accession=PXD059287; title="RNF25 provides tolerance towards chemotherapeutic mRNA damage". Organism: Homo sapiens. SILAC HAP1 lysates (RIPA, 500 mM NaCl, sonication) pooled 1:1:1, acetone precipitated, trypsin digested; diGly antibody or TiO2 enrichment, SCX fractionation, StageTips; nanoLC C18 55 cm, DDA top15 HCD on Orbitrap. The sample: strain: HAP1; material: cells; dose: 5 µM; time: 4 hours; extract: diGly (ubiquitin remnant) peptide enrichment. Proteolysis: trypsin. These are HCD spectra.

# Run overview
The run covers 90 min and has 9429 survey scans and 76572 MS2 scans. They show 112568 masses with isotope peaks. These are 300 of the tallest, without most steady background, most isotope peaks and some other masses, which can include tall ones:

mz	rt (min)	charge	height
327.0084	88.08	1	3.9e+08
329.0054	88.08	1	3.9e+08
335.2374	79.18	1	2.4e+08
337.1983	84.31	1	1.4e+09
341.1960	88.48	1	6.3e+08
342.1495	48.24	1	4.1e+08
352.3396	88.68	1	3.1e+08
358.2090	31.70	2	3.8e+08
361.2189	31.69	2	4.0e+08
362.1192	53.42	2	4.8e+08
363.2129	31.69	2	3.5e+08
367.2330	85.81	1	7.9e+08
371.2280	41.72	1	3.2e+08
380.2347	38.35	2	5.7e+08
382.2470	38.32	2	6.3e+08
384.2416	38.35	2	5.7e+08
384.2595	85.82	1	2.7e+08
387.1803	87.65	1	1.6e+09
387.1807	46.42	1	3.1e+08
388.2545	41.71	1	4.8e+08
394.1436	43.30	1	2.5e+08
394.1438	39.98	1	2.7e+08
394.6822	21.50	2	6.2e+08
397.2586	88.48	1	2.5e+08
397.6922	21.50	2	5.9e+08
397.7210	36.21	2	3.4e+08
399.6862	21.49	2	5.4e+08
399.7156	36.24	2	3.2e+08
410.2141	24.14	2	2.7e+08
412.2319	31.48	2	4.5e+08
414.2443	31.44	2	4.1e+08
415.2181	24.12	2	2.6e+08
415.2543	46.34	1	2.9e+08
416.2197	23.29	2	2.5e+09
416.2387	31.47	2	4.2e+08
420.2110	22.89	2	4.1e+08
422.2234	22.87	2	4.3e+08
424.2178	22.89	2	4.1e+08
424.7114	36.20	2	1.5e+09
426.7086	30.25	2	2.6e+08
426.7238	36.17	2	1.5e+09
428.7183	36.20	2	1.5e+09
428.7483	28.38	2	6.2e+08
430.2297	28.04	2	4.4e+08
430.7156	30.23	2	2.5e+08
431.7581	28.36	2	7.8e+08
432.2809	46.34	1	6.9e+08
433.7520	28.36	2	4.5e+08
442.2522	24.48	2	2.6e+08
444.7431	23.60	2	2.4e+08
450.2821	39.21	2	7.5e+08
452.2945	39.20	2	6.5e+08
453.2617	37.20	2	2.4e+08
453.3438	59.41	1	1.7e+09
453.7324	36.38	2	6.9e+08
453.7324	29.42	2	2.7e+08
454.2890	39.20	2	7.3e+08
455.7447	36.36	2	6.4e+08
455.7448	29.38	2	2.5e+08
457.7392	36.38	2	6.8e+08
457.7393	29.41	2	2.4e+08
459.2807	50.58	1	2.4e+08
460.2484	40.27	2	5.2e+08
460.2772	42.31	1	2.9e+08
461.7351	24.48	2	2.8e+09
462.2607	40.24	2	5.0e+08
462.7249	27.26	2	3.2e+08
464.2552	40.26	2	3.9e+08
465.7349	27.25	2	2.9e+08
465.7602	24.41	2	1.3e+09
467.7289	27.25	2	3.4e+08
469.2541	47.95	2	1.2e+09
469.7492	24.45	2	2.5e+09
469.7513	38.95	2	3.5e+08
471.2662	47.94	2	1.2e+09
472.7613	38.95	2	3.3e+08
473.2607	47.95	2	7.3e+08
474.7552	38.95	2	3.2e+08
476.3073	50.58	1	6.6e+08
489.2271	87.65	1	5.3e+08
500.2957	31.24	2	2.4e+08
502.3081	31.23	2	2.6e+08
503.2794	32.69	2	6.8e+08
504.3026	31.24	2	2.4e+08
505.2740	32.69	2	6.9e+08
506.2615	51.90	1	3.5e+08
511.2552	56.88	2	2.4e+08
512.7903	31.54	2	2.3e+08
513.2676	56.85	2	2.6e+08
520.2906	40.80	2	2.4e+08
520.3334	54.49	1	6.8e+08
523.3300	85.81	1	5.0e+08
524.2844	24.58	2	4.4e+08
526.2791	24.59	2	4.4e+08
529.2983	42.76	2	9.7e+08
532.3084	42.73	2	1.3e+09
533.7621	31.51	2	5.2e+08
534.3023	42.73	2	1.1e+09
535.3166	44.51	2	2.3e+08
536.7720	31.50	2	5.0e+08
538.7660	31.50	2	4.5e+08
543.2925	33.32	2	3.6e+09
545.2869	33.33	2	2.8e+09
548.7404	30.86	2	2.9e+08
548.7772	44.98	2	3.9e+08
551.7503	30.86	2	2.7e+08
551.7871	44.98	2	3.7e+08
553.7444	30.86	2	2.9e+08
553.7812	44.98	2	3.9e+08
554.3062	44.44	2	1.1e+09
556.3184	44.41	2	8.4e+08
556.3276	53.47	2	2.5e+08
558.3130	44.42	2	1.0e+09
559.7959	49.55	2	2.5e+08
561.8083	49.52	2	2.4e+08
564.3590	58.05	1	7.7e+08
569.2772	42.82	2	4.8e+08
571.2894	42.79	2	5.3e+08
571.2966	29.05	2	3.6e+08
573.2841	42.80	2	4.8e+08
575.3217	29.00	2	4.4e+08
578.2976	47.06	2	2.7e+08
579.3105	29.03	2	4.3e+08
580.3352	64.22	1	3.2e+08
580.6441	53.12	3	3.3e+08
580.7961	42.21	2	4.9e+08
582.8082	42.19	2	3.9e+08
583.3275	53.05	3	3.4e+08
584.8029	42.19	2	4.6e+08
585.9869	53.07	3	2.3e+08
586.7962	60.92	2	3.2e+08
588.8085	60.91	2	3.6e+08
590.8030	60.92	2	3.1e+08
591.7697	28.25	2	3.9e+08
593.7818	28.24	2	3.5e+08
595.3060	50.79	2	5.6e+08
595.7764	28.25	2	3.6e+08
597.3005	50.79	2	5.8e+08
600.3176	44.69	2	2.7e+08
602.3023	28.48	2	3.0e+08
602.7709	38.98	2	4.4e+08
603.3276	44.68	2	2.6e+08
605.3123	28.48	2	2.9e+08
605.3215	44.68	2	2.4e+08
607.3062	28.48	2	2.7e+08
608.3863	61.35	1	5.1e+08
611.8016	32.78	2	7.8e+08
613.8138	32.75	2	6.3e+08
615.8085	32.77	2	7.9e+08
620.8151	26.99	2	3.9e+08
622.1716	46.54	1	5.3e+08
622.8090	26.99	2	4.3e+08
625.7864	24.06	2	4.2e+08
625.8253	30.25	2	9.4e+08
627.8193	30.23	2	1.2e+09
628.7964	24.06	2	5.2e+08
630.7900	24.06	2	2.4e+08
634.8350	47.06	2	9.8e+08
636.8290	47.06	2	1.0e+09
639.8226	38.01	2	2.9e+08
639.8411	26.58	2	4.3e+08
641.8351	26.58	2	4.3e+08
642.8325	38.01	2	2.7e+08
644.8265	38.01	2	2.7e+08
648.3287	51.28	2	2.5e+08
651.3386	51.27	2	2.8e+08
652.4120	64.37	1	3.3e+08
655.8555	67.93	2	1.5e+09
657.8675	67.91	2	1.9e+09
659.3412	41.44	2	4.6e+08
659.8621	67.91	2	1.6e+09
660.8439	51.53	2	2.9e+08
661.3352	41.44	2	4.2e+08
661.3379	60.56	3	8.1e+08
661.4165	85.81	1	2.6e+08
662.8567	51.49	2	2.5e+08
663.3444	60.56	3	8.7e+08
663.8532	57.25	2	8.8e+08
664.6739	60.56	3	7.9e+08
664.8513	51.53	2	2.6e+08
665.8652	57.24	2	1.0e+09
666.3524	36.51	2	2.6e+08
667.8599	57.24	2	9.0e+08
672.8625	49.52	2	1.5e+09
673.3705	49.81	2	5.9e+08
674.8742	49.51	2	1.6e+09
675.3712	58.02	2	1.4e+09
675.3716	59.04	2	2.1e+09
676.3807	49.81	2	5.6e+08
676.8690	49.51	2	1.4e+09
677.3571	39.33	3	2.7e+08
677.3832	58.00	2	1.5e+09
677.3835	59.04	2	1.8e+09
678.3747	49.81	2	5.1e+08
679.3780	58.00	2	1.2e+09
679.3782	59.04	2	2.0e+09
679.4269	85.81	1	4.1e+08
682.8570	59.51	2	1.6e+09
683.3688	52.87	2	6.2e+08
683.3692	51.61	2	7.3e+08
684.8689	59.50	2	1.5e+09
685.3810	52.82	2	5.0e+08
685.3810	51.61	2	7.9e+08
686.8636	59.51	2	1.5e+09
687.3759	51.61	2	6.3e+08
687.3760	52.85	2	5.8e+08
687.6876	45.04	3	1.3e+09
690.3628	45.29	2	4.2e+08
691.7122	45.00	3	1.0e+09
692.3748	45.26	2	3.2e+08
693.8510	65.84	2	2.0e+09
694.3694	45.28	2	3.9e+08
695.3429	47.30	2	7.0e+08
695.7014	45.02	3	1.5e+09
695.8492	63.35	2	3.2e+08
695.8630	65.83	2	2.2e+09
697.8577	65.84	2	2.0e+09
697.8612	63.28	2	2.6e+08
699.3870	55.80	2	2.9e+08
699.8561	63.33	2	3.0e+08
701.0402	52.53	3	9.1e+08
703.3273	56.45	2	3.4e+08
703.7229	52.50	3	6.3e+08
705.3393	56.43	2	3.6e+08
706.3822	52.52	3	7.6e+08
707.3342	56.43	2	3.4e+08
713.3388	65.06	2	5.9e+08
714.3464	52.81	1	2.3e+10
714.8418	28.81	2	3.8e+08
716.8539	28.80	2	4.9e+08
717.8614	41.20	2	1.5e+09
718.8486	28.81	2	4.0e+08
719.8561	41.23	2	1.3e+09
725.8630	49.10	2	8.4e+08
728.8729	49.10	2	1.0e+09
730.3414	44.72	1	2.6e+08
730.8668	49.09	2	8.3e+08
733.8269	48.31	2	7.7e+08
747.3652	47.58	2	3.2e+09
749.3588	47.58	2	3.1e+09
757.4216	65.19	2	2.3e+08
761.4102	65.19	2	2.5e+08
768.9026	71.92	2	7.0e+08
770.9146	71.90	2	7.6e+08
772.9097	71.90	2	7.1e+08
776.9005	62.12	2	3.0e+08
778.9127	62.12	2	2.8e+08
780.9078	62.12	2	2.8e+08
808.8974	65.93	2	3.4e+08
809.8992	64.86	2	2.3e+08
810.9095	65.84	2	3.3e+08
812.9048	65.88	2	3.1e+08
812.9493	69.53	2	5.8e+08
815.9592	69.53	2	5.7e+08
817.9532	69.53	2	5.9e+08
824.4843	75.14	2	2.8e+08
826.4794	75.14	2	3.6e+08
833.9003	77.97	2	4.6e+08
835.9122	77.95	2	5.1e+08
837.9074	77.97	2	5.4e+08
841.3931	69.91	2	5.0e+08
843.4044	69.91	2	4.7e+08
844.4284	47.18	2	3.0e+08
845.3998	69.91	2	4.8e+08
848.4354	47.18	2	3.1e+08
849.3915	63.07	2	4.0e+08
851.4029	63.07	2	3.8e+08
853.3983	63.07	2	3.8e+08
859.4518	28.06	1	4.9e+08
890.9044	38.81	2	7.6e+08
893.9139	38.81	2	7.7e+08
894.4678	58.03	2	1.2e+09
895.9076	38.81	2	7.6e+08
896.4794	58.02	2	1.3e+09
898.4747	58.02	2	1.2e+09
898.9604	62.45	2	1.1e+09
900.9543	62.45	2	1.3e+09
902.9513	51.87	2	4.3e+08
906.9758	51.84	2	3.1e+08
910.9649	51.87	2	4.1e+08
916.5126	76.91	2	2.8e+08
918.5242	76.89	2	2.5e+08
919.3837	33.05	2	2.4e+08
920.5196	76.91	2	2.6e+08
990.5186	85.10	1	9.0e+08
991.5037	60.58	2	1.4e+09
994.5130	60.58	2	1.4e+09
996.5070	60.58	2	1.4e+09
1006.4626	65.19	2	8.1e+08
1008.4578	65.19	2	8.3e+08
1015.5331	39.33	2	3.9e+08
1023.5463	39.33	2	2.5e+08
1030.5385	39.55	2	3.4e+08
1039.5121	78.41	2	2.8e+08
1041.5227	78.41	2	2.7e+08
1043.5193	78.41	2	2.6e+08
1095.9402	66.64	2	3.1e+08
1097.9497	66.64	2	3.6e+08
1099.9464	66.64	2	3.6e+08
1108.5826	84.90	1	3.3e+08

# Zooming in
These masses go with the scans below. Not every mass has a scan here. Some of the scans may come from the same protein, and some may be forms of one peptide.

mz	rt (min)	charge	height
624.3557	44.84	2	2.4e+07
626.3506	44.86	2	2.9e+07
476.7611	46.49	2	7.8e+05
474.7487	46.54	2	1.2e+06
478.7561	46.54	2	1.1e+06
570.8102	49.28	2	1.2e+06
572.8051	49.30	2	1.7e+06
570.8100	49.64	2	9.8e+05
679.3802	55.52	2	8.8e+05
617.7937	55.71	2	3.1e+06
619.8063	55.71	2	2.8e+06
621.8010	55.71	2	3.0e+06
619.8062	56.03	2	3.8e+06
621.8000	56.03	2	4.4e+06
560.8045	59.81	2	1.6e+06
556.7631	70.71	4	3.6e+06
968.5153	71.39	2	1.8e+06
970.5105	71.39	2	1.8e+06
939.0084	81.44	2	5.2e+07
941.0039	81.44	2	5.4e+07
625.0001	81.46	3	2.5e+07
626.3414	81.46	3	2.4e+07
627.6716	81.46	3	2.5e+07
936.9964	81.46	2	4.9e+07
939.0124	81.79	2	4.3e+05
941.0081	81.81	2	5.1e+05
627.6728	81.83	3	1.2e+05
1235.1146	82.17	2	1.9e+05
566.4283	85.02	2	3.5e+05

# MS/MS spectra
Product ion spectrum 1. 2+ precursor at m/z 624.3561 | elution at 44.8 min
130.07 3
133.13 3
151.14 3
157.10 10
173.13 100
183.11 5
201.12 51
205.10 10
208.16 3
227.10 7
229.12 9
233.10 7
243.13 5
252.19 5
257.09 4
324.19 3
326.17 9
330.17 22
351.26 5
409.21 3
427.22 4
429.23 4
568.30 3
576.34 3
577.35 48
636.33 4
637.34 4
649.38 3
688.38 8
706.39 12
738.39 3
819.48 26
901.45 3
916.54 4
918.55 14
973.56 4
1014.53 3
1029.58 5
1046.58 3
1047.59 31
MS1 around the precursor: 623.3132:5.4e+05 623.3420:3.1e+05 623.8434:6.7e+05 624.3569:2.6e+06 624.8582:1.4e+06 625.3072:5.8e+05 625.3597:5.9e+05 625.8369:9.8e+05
Possible peptides: {"TVEVLEPEVTK(+4.03)": "99%"}
Source protein: Cytoplasmic FMR1-interacting protein 1 (CYFIP1, Q7L576) (or a close relative)
Identified fragments: y1 +K(+4.03) (151.14), y2 +T (252.19), y3 +V (351.26), y5 +PE (577.35), y6 +E (706.39), y7 +L (819.48), y8 +V (918.55), y9 +E (1047.59), b2 +TV (201.12), b3 +E (330.17), b4 +V (429.23), y1-H2O (133.13), y6-H2O (688.38), y9-H2O (1029.58), b2-H2O (183.11), a2 (173.13), internal-EP (227.10), internal-VE (229.12), internal-LE (243.13), internal-PEV (326.17), internal-PEVT (427.22)

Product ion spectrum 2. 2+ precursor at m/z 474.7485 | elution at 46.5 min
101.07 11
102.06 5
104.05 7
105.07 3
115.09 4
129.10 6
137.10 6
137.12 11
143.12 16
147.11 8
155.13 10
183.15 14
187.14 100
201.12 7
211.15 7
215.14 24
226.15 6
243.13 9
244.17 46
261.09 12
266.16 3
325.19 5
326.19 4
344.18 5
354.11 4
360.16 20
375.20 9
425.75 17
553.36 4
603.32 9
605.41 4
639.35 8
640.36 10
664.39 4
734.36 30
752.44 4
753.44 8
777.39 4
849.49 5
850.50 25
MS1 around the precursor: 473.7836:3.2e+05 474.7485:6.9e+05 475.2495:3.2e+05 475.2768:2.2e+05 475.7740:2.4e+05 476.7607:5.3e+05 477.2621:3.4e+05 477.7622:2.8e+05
Possible peptides: {"TLMEVMPK": "99%"}
Source protein: Cytoplasmic FMR1-interacting protein 1 (CYFIP1, Q7L576)
Identified fragments: y1 +K (147.11), y2 +P (244.17), y3 +M (375.20), y5 +EV (603.32), y6 +M (734.36), b2 +TL (215.14), y1-H2O (129.10), y2-H2O (226.15), a2 (187.14), internal-ME (261.09), internal-MEV (360.16), imm E (102.06), imm M (104.05)

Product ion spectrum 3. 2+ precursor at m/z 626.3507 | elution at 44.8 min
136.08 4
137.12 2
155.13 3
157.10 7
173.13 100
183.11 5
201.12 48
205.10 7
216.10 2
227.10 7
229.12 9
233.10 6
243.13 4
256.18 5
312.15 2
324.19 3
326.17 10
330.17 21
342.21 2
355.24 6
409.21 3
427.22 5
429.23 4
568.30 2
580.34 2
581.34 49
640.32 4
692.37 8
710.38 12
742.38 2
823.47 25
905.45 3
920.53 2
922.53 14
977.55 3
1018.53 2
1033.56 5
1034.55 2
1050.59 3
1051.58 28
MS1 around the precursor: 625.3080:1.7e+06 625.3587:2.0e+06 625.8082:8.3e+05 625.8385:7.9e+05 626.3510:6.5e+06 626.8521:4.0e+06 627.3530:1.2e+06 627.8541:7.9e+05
Compared with scan 1, the neutral mass is about 3.99 Da heavier. Recurring here: that scan's b2, b3 and b4. Shifted by that mass: scan 1's y1 to 155.13, y2 to 256.18, y3 to 355.24, y5 to 581.34, y6 to 710.38.
Possible peptides: {"TVEVLEPEVTK(+8.01)": "99%"}
Source protein: Cytoplasmic FMR1-interacting protein 1 (CYFIP1, Q7L576) (or a close relative)
Identified fragments: y1 +K(+8.01) (155.13), y2 +T (256.18), y3 +V (355.24), y5 +PE (581.34), y6 +E (710.38), y7 +L (823.47), y8 +V (922.53), y9 +E (1051.58), b2 +TV (201.12), b3 +E (330.17), b4 +V (429.23), y1-H2O (137.12), y6-H2O (692.37), y9-H2O (1033.56), y9-NH3 (1034.55), b2-H2O (183.11), b3-H2O (312.15), a2 (173.13), internal-EP (227.10), internal-VE (229.12), internal-LE (243.13), internal-EVL-H2O (324.19), internal-PEV (326.17), internal-EVL (342.21), internal-PEVT (427.22)

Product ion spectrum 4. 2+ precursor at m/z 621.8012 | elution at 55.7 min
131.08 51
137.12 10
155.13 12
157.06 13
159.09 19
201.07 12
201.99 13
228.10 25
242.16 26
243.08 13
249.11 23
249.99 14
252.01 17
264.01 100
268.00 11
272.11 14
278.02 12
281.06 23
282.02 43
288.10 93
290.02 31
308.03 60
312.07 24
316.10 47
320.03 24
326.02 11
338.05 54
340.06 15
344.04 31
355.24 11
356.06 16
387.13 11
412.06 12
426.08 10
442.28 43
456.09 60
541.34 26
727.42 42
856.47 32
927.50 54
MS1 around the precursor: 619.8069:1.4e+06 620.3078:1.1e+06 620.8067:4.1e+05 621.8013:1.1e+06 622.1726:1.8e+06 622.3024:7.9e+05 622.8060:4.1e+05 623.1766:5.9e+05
Possible peptides: {"SC[+125.0477]AEWVSLSK[+8.0142]": "90%"}
Source protein: ATP synthase peripheral stalk subunit d, mitochondrial (ATP5PD, O75947)
Identified fragments: y1 +K[+8.0142] (155.13), y2 +S (242.16), y3 +L (355.24), y4 +S (442.28), y5 +V (541.34), y6 +W (727.42), y7 +E (856.47), y8 +A (927.50), b2 +SC[+125.0477] (316.10), b3 +A (387.13), y1-H2O (137.12), a2 (288.10), imm W (159.09)

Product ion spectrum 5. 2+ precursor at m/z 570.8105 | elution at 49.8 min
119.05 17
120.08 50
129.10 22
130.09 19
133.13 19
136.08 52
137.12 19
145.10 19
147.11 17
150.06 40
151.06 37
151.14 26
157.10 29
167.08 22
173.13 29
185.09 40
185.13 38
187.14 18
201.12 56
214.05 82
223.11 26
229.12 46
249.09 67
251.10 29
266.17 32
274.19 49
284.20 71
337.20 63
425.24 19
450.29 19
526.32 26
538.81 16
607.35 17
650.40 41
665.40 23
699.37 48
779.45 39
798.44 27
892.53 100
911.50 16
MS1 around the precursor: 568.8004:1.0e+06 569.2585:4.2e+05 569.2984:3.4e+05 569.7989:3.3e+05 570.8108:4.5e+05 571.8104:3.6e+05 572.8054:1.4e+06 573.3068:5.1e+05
Possible peptides: {"TM(+15.99)LESLIADK(+4.03)": "99%"}
Source protein: Cytoplasmic FMR1-interacting protein 1 (CYFIP1, Q7L576) (or a close relative)
Identified fragments: y1 +K(+4.03) (151.14), y2 +D (266.17), y3 +A (337.20), y4 +I (450.29), y6 +SL (650.40), y7 +E (779.45), y8 +L (892.53), b2 +TM(+15.99) (249.09), y1-H2O (133.13), b2-CH4SO (185.09), p-CH4SO^2+ (538.81)

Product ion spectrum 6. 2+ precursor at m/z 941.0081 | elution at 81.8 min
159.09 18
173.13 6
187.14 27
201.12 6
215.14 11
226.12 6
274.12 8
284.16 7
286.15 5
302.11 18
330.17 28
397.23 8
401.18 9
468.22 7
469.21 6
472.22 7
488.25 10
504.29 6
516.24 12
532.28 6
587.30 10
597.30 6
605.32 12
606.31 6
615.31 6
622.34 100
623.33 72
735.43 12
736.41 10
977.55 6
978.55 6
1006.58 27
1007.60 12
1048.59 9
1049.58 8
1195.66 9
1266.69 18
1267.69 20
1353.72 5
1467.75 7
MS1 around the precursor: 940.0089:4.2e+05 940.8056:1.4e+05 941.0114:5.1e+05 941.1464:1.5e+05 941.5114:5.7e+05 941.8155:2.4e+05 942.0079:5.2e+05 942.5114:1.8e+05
Possible peptides: {"TIDWVAFAEIIPQNQK(+8.01)": "99%"}
Source protein: ATP synthase peripheral stalk subunit d, mitochondrial (ATP5PD, O75947)
Identified fragments: y3 +NQK(+8.01) (397.23), y5 +PQ (622.34), y6 +I (735.43), y8 +EI (977.55), y9 +A (1048.59), y10 +F (1195.66), y11 +A (1266.69), b2 +TI (215.14), b3 +D (330.17), b4 +W (516.24), b5 +V (615.31), y5-NH3 (605.32), b5-H2O (597.30), b13-NH3 (1467.75), a2 (187.14), a4 (488.25), internal-PQ (226.12), internal-DW-CO (274.12), internal-WV (286.15), internal-DW (302.11), internal-PQNQ (468.22), internal-DWVA (472.22), imm W (159.09), y11 13C (1267.69)

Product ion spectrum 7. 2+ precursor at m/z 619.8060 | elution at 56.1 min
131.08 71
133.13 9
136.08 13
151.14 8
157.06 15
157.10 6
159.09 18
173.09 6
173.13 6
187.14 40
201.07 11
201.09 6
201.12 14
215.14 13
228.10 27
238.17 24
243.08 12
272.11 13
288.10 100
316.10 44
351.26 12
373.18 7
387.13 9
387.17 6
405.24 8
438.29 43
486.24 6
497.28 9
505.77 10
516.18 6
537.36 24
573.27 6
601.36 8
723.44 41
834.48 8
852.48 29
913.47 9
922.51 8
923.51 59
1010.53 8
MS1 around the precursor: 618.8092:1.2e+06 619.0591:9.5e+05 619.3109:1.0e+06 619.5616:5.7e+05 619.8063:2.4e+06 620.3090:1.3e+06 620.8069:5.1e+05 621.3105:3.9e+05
Compared with scan 4, the neutral mass is about 3.99 Da lighter. Recurring here: that scan's b2 and b3. Shifted by that mass: scan 4's y1 to 151.14, y2 to 238.17, y3 to 351.26, y4 to 438.29, y5 to 537.36.
Possible peptides: {"SC[+125.0477]AEWVSLSK[+4.0251]": "90%"}
Source protein: ATP synthase peripheral stalk subunit d, mitochondrial (ATP5PD, O75947)
Identified fragments: y1 +K[+4.0251] (151.14), y2 +S (238.17), y3 +L (351.26), y4 +S (438.29), y5 +V (537.36), y6 +W (723.44), y7 +E (852.48), y8 +A (923.51), b2 +SC[+125.0477] (316.10), b3 +A (387.13), b4 +E (516.18), y1-H2O (133.13), a2 (288.10), internal-AE-CO (173.09), internal-SL-CO (173.13), internal-AE (201.09), internal-SL (201.12), internal-AEWV (486.24), imm W (159.09)

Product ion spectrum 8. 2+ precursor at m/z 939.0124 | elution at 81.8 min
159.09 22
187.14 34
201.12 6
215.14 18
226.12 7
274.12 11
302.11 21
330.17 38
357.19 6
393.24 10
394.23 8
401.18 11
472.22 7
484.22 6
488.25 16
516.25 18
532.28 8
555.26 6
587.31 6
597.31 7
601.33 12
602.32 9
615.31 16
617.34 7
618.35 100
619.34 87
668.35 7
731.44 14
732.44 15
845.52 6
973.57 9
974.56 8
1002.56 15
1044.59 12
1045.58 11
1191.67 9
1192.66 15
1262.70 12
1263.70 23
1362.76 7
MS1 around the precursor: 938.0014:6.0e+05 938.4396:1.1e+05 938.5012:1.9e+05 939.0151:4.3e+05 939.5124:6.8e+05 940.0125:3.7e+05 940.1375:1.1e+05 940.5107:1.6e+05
Compared with scan 6, the neutral mass is about 3.99 Da lighter. The peaks in common include scan 6's b2, b3, b4 and b5. Moved by the same mass: that scan's y3 to 393.24, y5 to 618.35, y6 to 731.44, y8 to 973.57, y9 to 1044.59.
Possible peptides: {"TIDWVAFAEIIPQNQK(+4.03)": "99%"}
Source protein: ATP synthase peripheral stalk subunit d, mitochondrial (ATP5PD, O75947)
Identified fragments: y3 +NQK(+4.03) (393.24), y5 +PQ (618.35), y6 +I (731.44), y8 +EI (973.57), y9 +A (1044.59), y10 +F (1191.67), y11 +A (1262.70), b2 +TI (215.14), b3 +D (330.17), b4 +W (516.25), b5 +V (615.31), y5-NH3 (601.33), b5-H2O (597.31), b6-H2O (668.35), a2 (187.14), a4 (488.25), internal-PQ (226.12), internal-DW-CO (274.12), internal-DW (302.11), internal-WVA (357.19), internal-DWV (401.18), internal-DWVA (472.22), imm W (159.09)

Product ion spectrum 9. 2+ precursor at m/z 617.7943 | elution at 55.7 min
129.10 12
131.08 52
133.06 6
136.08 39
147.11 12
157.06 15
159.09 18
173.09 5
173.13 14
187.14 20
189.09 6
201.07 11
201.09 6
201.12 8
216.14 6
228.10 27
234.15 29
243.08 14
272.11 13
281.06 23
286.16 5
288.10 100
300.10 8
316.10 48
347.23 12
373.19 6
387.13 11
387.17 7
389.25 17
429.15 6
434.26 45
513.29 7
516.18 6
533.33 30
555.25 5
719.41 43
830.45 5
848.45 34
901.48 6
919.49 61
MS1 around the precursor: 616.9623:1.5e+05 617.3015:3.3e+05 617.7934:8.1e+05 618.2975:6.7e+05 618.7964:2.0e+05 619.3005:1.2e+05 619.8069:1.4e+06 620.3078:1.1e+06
Against scan 7, this peptide measures about 4.02 Da lighter. Recurring here: that scan's b2, b3 and b4. Shifted by that mass: that scan's y1 to 147.11, y2 to 234.15, y3 to 347.23, y4 to 434.26, y5 to 533.33.
Possible peptides: {"SC[+125.0477]AEWVSLSK": "90%"}
Source protein: ATP synthase peripheral stalk subunit d, mitochondrial (ATP5PD, O75947)
Identified fragments: y1 +K (147.11), y2 +S (234.15), y3 +L (347.23), y4 +S (434.26), y5 +V (533.33), y6 +W (719.41), y7 +E (848.45), y8 +A (919.49), b2 +SC[+125.0477] (316.10), b3 +A (387.13), b4 +E (516.18), y1-H2O (129.10), y2-H2O (216.14), y7-H2O (830.45), y8-H2O (901.48), a2 (288.10), internal-AE-CO (173.09), internal-SL-CO (173.13), internal-AE (201.09), internal-SL (201.12), internal-C[+125.0477]A-CO (272.11), internal-WV (286.16), internal-C[+125.0477]A (300.10), internal-WVS (373.19), internal-C[+125.0477]AE (429.15), imm W (159.09)

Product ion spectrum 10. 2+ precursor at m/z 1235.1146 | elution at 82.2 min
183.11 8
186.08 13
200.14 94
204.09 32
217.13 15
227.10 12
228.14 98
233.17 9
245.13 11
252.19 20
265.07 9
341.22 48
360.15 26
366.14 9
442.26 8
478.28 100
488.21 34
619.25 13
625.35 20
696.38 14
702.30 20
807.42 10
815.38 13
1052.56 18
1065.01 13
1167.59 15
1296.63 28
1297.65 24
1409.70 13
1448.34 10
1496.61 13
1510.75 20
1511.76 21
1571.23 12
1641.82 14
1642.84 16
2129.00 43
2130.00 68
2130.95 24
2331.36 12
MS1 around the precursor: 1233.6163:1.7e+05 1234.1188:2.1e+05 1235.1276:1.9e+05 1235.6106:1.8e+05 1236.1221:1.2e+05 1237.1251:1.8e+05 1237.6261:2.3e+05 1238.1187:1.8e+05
Possible peptides: {"NLIPFDQMTIEDLNEAFPETK(+4.03)": "99%"}
Source protein: ATP synthase peripheral stalk subunit d, mitochondrial (ATP5PD, O75947)
Identified fragments: y2 +TK(+4.03) (252.19), y4 +PE (478.28), y5 +F (625.35), y6 +A (696.38), y9 +LNE (1052.56), y10 +D (1167.59), y11 +E (1296.63), y12 +I (1409.70), y13 +T (1510.75), y14 +M (1641.82), y18 (2129.00), y18^2+ (1065.01), b2 +NL (228.14), b3 +I (341.22), y7-H2O (807.42), a2 (200.14), internal-PE (227.10), internal-PFD (360.15), internal-PFDQ (488.21), internal-PFDQM (619.25), y13 13C (1511.76), y18 13C (2130.00)

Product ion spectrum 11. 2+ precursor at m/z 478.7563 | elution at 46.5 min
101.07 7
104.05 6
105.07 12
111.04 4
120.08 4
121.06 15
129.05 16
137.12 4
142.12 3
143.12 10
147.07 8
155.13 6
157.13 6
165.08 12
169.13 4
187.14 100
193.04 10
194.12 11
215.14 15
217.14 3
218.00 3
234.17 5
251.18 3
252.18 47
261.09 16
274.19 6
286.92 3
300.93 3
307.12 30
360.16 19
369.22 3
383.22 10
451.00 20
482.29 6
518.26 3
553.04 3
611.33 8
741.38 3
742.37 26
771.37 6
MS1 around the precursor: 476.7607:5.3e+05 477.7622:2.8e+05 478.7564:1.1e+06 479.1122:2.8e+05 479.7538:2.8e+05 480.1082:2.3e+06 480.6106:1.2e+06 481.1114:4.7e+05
Compared with scan 2, this peptide measures about 8.02 Da heavier. Recurring here: scan 2's b2. Moved by the same mass: scan 2's y1 to 155.13, y2 to 252.18, y3 to 383.22, y5 to 611.33, y6 to 742.37.
Possible peptides: {"TLMEVMPK(+8.01)": "99%"}
Source protein: Cytoplasmic FMR1-interacting protein 1 (CYFIP1, Q7L576)
Identified fragments: y1 +K(+8.01) (155.13), y2 +P (252.18), y3 +M (383.22), y4 +V (482.29), y5 +E (611.33), y6 +M (742.37), b2 +TL (215.14), y1-H2O (137.12), y2-H2O (234.17), a2 (187.14), internal-ME (261.09), internal-MEV (360.16), imm M (104.05)

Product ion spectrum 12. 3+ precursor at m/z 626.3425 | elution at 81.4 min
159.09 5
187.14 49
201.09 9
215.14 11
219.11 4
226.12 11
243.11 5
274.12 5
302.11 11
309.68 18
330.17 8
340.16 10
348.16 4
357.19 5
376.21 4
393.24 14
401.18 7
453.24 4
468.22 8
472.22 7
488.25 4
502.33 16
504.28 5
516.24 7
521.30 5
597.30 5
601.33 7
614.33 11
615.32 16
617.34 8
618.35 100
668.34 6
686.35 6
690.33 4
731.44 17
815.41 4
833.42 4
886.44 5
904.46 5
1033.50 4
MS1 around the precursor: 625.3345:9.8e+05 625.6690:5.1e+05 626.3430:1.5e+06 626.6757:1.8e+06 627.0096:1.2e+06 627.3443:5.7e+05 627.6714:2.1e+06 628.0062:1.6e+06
The same neutral mass as scan 8, in a different charge state and at about the same time. Shared peaks include that scan's b2, b3, b4, b5, y3, y5 and y6.
Possible peptides: {"TIDWVAFAEIIPQNQK(+4.03)": "99%"}
Source protein: ATP synthase peripheral stalk subunit d, mitochondrial (ATP5PD, O75947)
Identified fragments: y3 +NQK(+4.03) (393.24), y4 +Q (521.30), y5 +P (618.35), y5^2+ (309.68), y6 +I (731.44), b2 +TI (215.14), b3 +D (330.17), b4 +W (516.24), b5 +V (615.32), b6 +A (686.35), b7 +F (833.42), b8 +A (904.46), b9 +E (1033.50), y3-NH3 (376.21), y4-NH3 (504.28), y5-NH3 (601.33), b5-H2O (597.30), b6-H2O (668.34), b7-H2O (815.41), b8-H2O (886.44), a2 (187.14), a4 (488.25), internal-AE (201.09), internal-AF (219.11), internal-PQ (226.12), internal-QN (243.11), internal-DW-CO (274.12), internal-DW (302.11), internal-PQN (340.16), internal-FAE (348.16), internal-DWV (401.18), internal-IPQN (453.24), internal-PQNQ (468.22), internal-DWVA (472.22), imm W (159.09)

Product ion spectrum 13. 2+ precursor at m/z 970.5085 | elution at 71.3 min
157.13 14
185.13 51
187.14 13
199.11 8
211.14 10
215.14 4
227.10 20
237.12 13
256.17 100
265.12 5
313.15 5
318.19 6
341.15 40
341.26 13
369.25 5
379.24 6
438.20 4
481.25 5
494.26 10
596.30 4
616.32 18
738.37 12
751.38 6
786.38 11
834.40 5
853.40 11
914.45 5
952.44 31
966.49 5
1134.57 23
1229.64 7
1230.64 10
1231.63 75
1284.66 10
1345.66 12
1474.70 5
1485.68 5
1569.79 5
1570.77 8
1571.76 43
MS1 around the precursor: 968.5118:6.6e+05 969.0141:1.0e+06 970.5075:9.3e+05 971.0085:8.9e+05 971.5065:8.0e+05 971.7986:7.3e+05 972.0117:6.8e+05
Possible peptides: {"LAALPENPPAIDWAYYK(+8.01)": "99%"}
Source protein: ATP synthase peripheral stalk subunit d, mitochondrial (ATP5PD, O75947)
Identified fragments: y2 +YK(+8.01) (318.19), y3 +Y (481.25), y5 +WA (738.37), y6 +D (853.40), y7 +I (966.49), y9 +PA (1134.57), y10 +P (1231.63), y10^2+ (616.32), y11 +N (1345.66), y12 +E (1474.70), y13 +P (1571.76), y13^2+ (786.38), b2 +LA (185.13), b3 +A (256.17), b4 +L (369.25), a2 (157.13), a4 (341.26), internal-PE-CO (199.11), internal-LP (211.14), internal-PE (227.10), internal-PEN (341.15), internal-PPAI (379.24), internal-PENP (438.20), internal-PPAID (494.26)

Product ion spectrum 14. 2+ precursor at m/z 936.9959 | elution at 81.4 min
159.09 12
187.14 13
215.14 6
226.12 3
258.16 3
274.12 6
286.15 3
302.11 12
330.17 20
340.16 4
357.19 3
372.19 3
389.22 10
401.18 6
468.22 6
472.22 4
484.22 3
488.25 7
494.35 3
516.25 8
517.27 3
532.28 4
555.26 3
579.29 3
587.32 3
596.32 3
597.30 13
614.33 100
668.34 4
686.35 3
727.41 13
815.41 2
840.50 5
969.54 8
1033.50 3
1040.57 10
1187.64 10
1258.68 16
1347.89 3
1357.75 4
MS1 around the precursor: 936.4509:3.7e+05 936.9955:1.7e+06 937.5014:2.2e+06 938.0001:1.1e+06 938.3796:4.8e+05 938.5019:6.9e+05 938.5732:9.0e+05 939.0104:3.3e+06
Compared with scan 12, this peptide measures about 4.03 Da lighter. Recurring here: that scan's b2, b3, b4, b6 and b9. Moved by the same mass: that scan's y3 to 389.22, y4 to 517.27, y5 to 614.33, y6 to 727.41.
Possible peptides: {"TIDWVAFAEIIPQNQK": "99%"}
Source protein: ATP synthase peripheral stalk subunit d, mitochondrial (ATP5PD, O75947)
Identified fragments: y3 +NQK (389.22), y4 +Q (517.27), y5 +P (614.33), y6 +I (727.41), y7 +I (840.50), y8 +E (969.54), y9 +A (1040.57), y10 +F (1187.64), y11 +A (1258.68), y12 +V (1357.75), b2 +TI (215.14), b3 +D (330.17), b4 +W (516.25), b6 +VA (686.35), b9 +FAE (1033.50), y3-NH3 (372.19), b5-H2O (597.30), b6-H2O (668.34), b7-H2O (815.41), a2 (187.14), a4 (488.25), internal-PQ (226.12), internal-WV-CO (258.16), internal-DW-CO (274.12), internal-WV (286.15), internal-DW (302.11), internal-PQN (340.16), internal-WVA (357.19), internal-DWV (401.18), internal-PQNQ (468.22), internal-DWVA (472.22), imm W (159.09)

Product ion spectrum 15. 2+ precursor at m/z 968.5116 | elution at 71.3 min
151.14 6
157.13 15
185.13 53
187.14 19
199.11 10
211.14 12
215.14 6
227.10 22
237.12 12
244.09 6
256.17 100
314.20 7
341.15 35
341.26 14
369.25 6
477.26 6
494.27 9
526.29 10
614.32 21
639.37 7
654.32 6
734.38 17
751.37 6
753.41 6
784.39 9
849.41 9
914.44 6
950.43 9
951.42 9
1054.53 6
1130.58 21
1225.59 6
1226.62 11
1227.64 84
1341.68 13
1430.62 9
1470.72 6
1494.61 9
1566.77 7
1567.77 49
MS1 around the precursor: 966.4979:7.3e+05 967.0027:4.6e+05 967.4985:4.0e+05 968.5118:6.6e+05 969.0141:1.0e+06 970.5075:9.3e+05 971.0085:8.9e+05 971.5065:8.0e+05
Against scan 13, this peptide measures about 3.99 Da lighter. Shared peaks include that scan's b2, b3 and b4. Shifted by that mass: scan 13's y2 to 314.20, y3 to 477.26, y5 to 734.38, y6 to 849.41, y9 to 1130.58.
Possible peptides: {"LAALPENPPAIDWAYYK(+4.03)": "99%"}
Source protein: ATP synthase peripheral stalk subunit d, mitochondrial (ATP5PD, O75947)
Identified fragments: y1 +K(+4.03) (151.14), y2 +Y (314.20), y3 +Y (477.26), y5 +WA (734.38), y6 +D (849.41), y9 +PAI (1130.58), y10 +P (1227.64), y10^2+ (614.32), y11 +N (1341.68), y12 +E (1470.72), y13 +P (1567.77), y13^2+ (784.39), b2 +LA (185.13), b3 +A (256.17), b4 +L (369.25), a2 (157.13), a4 (341.26), internal-PE-CO (199.11), internal-LP (211.14), internal-PE (227.10), internal-EN (244.09), internal-PEN (341.15), internal-PAIDWA (654.32)

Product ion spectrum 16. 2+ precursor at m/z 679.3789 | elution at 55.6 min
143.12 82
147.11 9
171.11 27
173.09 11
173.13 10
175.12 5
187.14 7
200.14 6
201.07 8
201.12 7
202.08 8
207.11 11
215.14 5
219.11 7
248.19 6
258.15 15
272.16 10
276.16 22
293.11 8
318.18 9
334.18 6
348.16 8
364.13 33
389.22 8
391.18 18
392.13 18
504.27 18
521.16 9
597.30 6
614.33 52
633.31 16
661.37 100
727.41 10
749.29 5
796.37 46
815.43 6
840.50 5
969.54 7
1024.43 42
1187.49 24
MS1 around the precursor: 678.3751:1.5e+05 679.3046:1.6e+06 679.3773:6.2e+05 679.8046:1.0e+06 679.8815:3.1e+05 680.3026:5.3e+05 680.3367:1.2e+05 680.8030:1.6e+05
Relative to scan 14, this peptide measures about 515.23 Da lighter. Recurring here: that scan's y5, y6 and y7. Moved by the same mass: scan 14's b6 to 171.11 (b2 here).
Possible peptides: {"VAFAEIIPQNQK": "99%"}
Source protein: ATP synthase peripheral stalk subunit d, mitochondrial (ATP5PD, O75947)
Identified fragments: y1 +K (147.11), y5 (614.33), y6 +I (727.41), y7 +I (840.50), b2 +VA (171.11), b3 +F (318.18), b4 +A (389.22), b9 (969.54), y2-NH3 (258.15), y5-NH3 (597.30), a2 (143.12), internal-FAE (348.16)

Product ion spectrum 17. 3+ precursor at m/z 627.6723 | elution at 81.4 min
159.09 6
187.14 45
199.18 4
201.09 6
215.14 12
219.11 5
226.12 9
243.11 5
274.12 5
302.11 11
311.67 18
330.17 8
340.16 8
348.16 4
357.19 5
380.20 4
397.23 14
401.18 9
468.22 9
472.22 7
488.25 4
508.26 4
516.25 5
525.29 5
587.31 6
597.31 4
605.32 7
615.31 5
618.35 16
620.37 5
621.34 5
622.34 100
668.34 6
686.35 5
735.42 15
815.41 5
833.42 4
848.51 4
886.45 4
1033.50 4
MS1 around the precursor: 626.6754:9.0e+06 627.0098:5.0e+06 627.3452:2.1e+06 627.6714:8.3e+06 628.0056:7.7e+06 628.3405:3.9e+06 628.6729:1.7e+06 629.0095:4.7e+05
Same neutral mass as scan 6, at another charge and at about the same time. Recurring here: that scan's b2, b3, b4, b5, y3, y5 and y6.
Possible peptides: {"TIDWVAFAEIIPQNQK(+8.01)": "99%"}
Source protein: ATP synthase peripheral stalk subunit d, mitochondrial (ATP5PD, O75947)
Identified fragments: y3 +NQK(+8.01) (397.23), y4 +Q (525.29), y5 +P (622.34), y5^2+ (311.67), y6 +I (735.42), y7 +I (848.51), b2 +TI (215.14), b3 +D (330.17), b4 +W (516.25), b5 +V (615.31), b6 +A (686.35), b7 +F (833.42), b9 +AE (1033.50), y3-NH3 (380.20), y4-NH3 (508.26), y5-NH3 (605.32), b5-H2O (597.31), b6-H2O (668.34), b7-H2O (815.41), b8-H2O (886.45), a2 (187.14), a4 (488.25), internal-AE (201.09), internal-AF (219.11), internal-PQ (226.12), internal-QN (243.11), internal-DW-CO (274.12), internal-DW (302.11), internal-PQN (340.16), internal-FAE (348.16), internal-DWV (401.18), internal-PQNQ (468.22), internal-DWVA (472.22), imm W (159.09)

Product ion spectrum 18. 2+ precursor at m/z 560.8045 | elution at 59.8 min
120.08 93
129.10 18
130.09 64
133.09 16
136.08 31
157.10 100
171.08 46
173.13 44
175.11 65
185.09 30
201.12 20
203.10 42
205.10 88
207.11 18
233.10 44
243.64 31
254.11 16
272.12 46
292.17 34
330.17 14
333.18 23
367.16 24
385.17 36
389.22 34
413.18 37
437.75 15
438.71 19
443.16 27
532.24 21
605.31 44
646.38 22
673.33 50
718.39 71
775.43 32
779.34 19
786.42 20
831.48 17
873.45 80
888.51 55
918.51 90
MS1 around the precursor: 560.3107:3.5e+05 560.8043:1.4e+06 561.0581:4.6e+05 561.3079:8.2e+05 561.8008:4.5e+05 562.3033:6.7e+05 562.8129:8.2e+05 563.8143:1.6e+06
Possible peptides: {"TMLESLIADK": "90%"}
Source protein: Cytoplasmic FMR1-interacting protein 1 (CYFIP1, Q7L576) (or a close relative)
Identified fragments: y3 +ADK (333.18), y6 +SLI (646.38), y7 +E (775.43), y8 +L (888.51), b2 +TM (233.10), y1-H2O (129.10), y1-NH3 (130.09), a2 (205.10), internal-LES (330.17)

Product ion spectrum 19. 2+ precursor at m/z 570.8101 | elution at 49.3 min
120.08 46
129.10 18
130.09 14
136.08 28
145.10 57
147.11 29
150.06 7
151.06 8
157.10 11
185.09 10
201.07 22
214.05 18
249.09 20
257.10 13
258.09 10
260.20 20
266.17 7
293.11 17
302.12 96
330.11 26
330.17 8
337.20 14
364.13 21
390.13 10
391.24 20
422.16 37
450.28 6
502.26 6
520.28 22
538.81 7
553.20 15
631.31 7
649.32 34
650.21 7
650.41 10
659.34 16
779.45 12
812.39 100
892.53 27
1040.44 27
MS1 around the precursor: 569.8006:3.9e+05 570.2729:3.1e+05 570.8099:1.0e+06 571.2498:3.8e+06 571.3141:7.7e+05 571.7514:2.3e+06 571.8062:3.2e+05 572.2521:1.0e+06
The same precursor as scan 5 and at about the same time. The peaks in common include scan 5's b2, y2, y3, y4, y6, y7 and y8.
Possible peptides: {"TM(+15.99)LESLIADK(+4.03)": "90%"}
Source protein: Cytoplasmic FMR1-interacting protein 1 (CYFIP1, Q7L576) (or a close relative)
Identified fragments: y2 +DK(+4.03) (266.17), y3 +A (337.20), y4 +I (450.28), y6 +SL (650.41), y7 +E (779.45), y8 +L (892.53), y9^2+ +M(+15.99) (520.28), b2 +TM(+15.99) (249.09), b2-CH4SO (185.09), p-CH4SO^2+ (538.81)

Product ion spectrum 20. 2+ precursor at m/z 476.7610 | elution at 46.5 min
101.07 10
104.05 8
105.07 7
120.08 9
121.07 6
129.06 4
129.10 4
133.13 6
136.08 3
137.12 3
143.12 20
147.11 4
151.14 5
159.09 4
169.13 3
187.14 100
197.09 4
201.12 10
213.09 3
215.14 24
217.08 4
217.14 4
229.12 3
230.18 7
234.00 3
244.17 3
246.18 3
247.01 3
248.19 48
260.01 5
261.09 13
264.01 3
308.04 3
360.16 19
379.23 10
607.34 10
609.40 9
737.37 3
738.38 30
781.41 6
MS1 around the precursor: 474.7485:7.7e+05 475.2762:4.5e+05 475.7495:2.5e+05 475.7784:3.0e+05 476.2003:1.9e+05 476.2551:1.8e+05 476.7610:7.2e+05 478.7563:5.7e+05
Compared with scan 2, the neutral mass is about 4.03 Da heavier. Shared peaks include that scan's b2. Moved by the same mass: scan 2's y1 to 151.14, y2 to 248.19, y3 to 379.23, y5 to 607.34, y6 to 738.38.
Possible peptides: {"TLMEVMPK(+4.03)": "99%"}
Source protein: Cytoplasmic FMR1-interacting protein 1 (CYFIP1, Q7L576)
Identified fragments: y1 +K(+4.03) (151.14), y2 +P (248.19), y3 +M (379.23), y5 +EV (607.34), y6 +M (738.38), b2 +TL (215.14), y1-H2O (133.13), y2-H2O (230.18), a2 (187.14), internal-EV-CO (201.12), internal-EV (229.12), internal-ME (261.09), internal-MEV (360.16), imm M (104.05)

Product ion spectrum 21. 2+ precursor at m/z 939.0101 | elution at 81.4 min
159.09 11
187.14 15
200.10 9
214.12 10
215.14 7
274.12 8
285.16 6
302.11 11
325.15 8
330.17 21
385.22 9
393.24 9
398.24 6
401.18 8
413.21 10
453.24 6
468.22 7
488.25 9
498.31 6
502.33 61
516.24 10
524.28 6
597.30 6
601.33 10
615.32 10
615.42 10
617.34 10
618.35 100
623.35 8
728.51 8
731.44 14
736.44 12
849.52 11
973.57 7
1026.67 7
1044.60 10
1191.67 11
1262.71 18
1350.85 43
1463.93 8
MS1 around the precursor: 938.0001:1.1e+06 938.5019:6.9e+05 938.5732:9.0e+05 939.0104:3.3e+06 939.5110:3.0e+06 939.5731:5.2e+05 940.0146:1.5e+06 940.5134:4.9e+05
The same neutral mass as scan 12, in a different charge state and at about the same time. Recurring here: scan 12's b2, b3, b4, b5, y3, y5 and y6.
Possible peptides: {"TIDWVAFAEIIPQNQK(+4.03)": "99%"}
Source protein: ATP synthase peripheral stalk subunit d, mitochondrial (ATP5PD, O75947)
Identified fragments: y3 +NQK(+4.03) (393.24), y5 +PQ (618.35), y6 +I (731.44), y8 +EI (973.57), y9 +A (1044.60), y10 +F (1191.67), y11 +A (1262.71), b2 +TI (215.14), b3 +D (330.17), b4 +W (516.24), b5 +V (615.32), y5-NH3 (601.33), b5-H2O (597.30), a2 (187.14), a4 (488.25), internal-DW-CO (274.12), internal-DW (302.11), internal-DWV (401.18), internal-PQNQ (468.22), imm W (159.09)

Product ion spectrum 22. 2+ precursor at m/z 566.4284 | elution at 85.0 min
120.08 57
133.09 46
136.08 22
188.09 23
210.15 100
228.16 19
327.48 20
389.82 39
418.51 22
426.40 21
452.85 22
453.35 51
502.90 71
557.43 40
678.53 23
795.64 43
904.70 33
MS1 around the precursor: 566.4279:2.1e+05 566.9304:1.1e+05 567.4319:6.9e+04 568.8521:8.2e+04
Possible peptides: unknown

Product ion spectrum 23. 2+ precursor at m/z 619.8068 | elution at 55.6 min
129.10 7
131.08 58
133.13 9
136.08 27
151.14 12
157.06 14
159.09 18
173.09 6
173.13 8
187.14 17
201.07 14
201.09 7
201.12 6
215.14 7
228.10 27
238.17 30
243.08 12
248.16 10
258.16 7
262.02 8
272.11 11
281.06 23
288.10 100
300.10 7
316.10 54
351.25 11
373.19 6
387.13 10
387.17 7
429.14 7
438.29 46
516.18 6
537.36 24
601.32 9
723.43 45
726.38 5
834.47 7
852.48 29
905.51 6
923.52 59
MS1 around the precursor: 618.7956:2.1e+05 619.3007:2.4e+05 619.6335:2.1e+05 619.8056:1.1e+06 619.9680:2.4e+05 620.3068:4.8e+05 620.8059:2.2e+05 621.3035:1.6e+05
The same precursor as scan 7 and at about the same time. Shared peaks include scan 7's y1, y2, y3, y4, y5, y6, y7 and y8.
Possible peptides: {"SC[+125.0477]AEWVSLSK[+4.0251]": "90%"}
Source protein: ATP synthase peripheral stalk subunit d, mitochondrial (ATP5PD, O75947)
Identified fragments: y1 +K[+4.0251] (151.14), y2 +S (238.17), y3 +L (351.25), y4 +S (438.29), y5 +V (537.36), y6 +W (723.43), y7 +E (852.48), y8 +A (923.52), b2 +SC[+125.0477] (316.10), b3 +A (387.13), b4 +E (516.18), y1-H2O (133.13), y7-H2O (834.47), y8-H2O (905.51), a2 (288.10), internal-AE-CO (173.09), internal-SL-CO (173.13), internal-AE (201.09), internal-SL (201.12), internal-C[+125.0477]A-CO (272.11), internal-C[+125.0477]A (300.10), internal-WVS (373.19), internal-C[+125.0477]AE (429.14), imm W (159.09)

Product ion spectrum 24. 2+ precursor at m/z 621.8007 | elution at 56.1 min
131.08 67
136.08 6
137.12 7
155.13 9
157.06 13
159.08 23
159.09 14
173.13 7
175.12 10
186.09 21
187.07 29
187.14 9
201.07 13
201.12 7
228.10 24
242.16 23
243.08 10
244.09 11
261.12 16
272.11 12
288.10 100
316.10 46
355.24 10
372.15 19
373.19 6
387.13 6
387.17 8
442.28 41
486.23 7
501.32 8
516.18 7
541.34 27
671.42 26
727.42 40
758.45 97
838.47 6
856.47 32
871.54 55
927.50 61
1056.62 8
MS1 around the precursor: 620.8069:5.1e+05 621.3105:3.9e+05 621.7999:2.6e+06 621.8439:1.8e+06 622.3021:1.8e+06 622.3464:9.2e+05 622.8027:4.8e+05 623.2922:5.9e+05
Same precursor as scan 4 and at about the same time. The peaks in common include that scan's y1, y2, y3, y4, y5, y6, y7 and y8.
Possible peptides: {"SC[+125.0477]AEWVSLSK[+8.0142]": "90%"}
Source protein: ATP synthase peripheral stalk subunit d, mitochondrial (ATP5PD, O75947)
Identified fragments: y1 +K[+8.0142] (155.13), y2 +S (242.16), y3 +L (355.24), y4 +S (442.28), y5 +V (541.34), y6 +W (727.42), y7 +E (856.47), y8 +A (927.50), b2 +SC[+125.0477] (316.10), b3 +A (387.13), b4 +E (516.18), y1-H2O (137.12), a2 (288.10), internal-SL-CO (173.13), internal-SL (201.12), internal-WVS (373.19), internal-AEWV (486.23), imm W (159.09)

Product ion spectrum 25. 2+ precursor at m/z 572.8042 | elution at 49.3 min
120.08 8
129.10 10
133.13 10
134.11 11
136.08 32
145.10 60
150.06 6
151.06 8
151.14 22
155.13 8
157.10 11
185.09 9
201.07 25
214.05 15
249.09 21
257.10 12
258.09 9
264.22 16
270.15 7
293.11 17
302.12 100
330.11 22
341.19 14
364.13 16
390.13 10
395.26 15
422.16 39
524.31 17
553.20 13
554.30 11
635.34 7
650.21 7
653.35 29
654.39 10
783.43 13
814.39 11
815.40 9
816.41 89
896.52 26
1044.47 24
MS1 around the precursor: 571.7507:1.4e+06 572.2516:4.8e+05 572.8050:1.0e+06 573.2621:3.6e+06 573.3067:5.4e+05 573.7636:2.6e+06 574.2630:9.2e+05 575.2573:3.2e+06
Against scan 5, the neutral mass is about 3.99 Da heavier. Shared peaks include scan 5's b2. Shifted by that mass: scan 5's y1 to 155.13, y2 to 270.15, y3 to 341.19, y6 to 654.39, y7 to 783.43.
Possible peptides: {"TM(+15.99)LESLIADK(+8.01)": "85%"}
Source protein: Cytoplasmic FMR1-interacting protein 1 (CYFIP1, Q7L576) (or a close relative)
Identified fragments: y1 +K(+8.01) (155.13), y2 +D (270.15), y3 +A (341.19), y6 +SLI (654.39), y7 +E (783.43), y8 +L (896.52), b2 +TM(+15.99) (249.09), b2-CH4SO (185.09)

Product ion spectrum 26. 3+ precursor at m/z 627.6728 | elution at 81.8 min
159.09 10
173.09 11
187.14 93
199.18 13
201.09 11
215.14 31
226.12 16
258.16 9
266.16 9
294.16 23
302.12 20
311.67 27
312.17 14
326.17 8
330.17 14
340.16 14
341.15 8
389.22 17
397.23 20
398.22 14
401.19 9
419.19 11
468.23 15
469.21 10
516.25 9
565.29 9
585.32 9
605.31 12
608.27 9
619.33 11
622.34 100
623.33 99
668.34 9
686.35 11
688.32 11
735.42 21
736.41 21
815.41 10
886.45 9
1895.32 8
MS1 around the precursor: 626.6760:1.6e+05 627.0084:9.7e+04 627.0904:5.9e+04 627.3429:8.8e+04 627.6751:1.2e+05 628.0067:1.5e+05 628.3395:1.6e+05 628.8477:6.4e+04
The same precursor as scan 17 and at about the same time. Recurring here: scan 17's b2, b3, b4, b6, y3, y5, y5^2+ and y6.
Possible peptides: {"TIDWVAFAEIIPQNQK(+8.01)": "90%"}
Source protein: ATP synthase peripheral stalk subunit d, mitochondrial (ATP5PD, O75947)
Identified fragments: y3 +NQK(+8.01) (397.23), y5 +PQ (622.34), y5^2+ (311.67), y6 +I (735.42), b2 +TI (215.14), b3 +D (330.17), b4 +W (516.25), b6 +VA (686.35), y2-NH3 (266.16), y5-NH3 (605.31), b6-H2O (668.34), b7-H2O (815.41), b8-H2O (886.45), a2 (187.14), internal-AE-CO (173.09), internal-AE (201.09), internal-PQ (226.12), internal-DW (302.12), internal-PQN (340.16), internal-VAFA (389.22), imm W (159.09)

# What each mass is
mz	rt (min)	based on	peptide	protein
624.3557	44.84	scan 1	TVEVLEPEVTK(+4.03)	CYFIP1 (or a close relative)
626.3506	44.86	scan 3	TVEVLEPEVTK(+8.01)	CYFIP1 (or a close relative)
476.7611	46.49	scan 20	TLMEVMPK(+4.03)	CYFIP1
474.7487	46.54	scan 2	TLMEVMPK	CYFIP1
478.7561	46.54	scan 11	TLMEVMPK(+8.01)	CYFIP1
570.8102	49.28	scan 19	TM(+15.99)LESLIADK(+4.03)	CYFIP1 (or a close relative)
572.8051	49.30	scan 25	TM(+15.99)LESLIADK(+8.01)	CYFIP1 (or a close relative)
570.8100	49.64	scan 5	TM(+15.99)LESLIADK(+4.03)	CYFIP1 (or a close relative)
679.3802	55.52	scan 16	VAFAEIIPQNQK	ATP5PD
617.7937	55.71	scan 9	SC[+125.0477]AEWVSLSK	ATP5PD
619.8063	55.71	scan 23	SC[+125.0477]AEWVSLSK[+4.0251]	ATP5PD
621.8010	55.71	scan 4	SC[+125.0477]AEWVSLSK[+8.0142]	ATP5PD
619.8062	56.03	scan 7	SC[+125.0477]AEWVSLSK[+4.0251]	ATP5PD
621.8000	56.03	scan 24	SC[+125.0477]AEWVSLSK[+8.0142]	ATP5PD
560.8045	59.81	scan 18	TMLESLIADK	CYFIP1 (or a close relative)
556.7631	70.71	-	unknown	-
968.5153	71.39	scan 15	LAALPENPPAIDWAYYK(+4.03)	ATP5PD
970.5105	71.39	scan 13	LAALPENPPAIDWAYYK(+8.01)	ATP5PD
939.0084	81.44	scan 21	TIDWVAFAEIIPQNQK(+4.03)	ATP5PD
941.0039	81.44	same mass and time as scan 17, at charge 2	TIDWVAFAEIIPQNQK(+8.01)	ATP5PD
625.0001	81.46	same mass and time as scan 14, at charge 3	TIDWVAFAEIIPQNQK	ATP5PD
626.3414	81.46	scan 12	TIDWVAFAEIIPQNQK(+4.03)	ATP5PD
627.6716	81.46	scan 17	TIDWVAFAEIIPQNQK(+8.01)	ATP5PD
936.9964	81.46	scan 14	TIDWVAFAEIIPQNQK	ATP5PD
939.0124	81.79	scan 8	TIDWVAFAEIIPQNQK(+4.03)	ATP5PD
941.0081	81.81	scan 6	TIDWVAFAEIIPQNQK(+8.01)	ATP5PD
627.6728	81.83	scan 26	TIDWVAFAEIIPQNQK(+8.01)	ATP5PD
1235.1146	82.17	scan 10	NLIPFDQMTIEDLNEAFPETK(+4.03)	ATP5PD
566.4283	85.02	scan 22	unknown	-

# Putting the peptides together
- Scans 1, 2, 3, 5, 11, 18, 19, 20 and 25: 3 peptides of Cytoplasmic FMR1-interacting protein 1 (CYFIP1, Q7L576). These scans cover residues 111-121, 564-573 and 951-958 of its 1253 residues. 2 of the peptides could also come from a close relative.
- Scans 4, 6, 7, 8, 9, 10, 12, 13, 14, 15, 16, 17, 21, 23, 24 and 26: 5 peptides of ATP synthase peripheral stalk subunit d, mitochondrial (ATP5PD, O75947). These scans cover residues 10-25, 42-58, 100-109 and 124-144 of its 161 residues.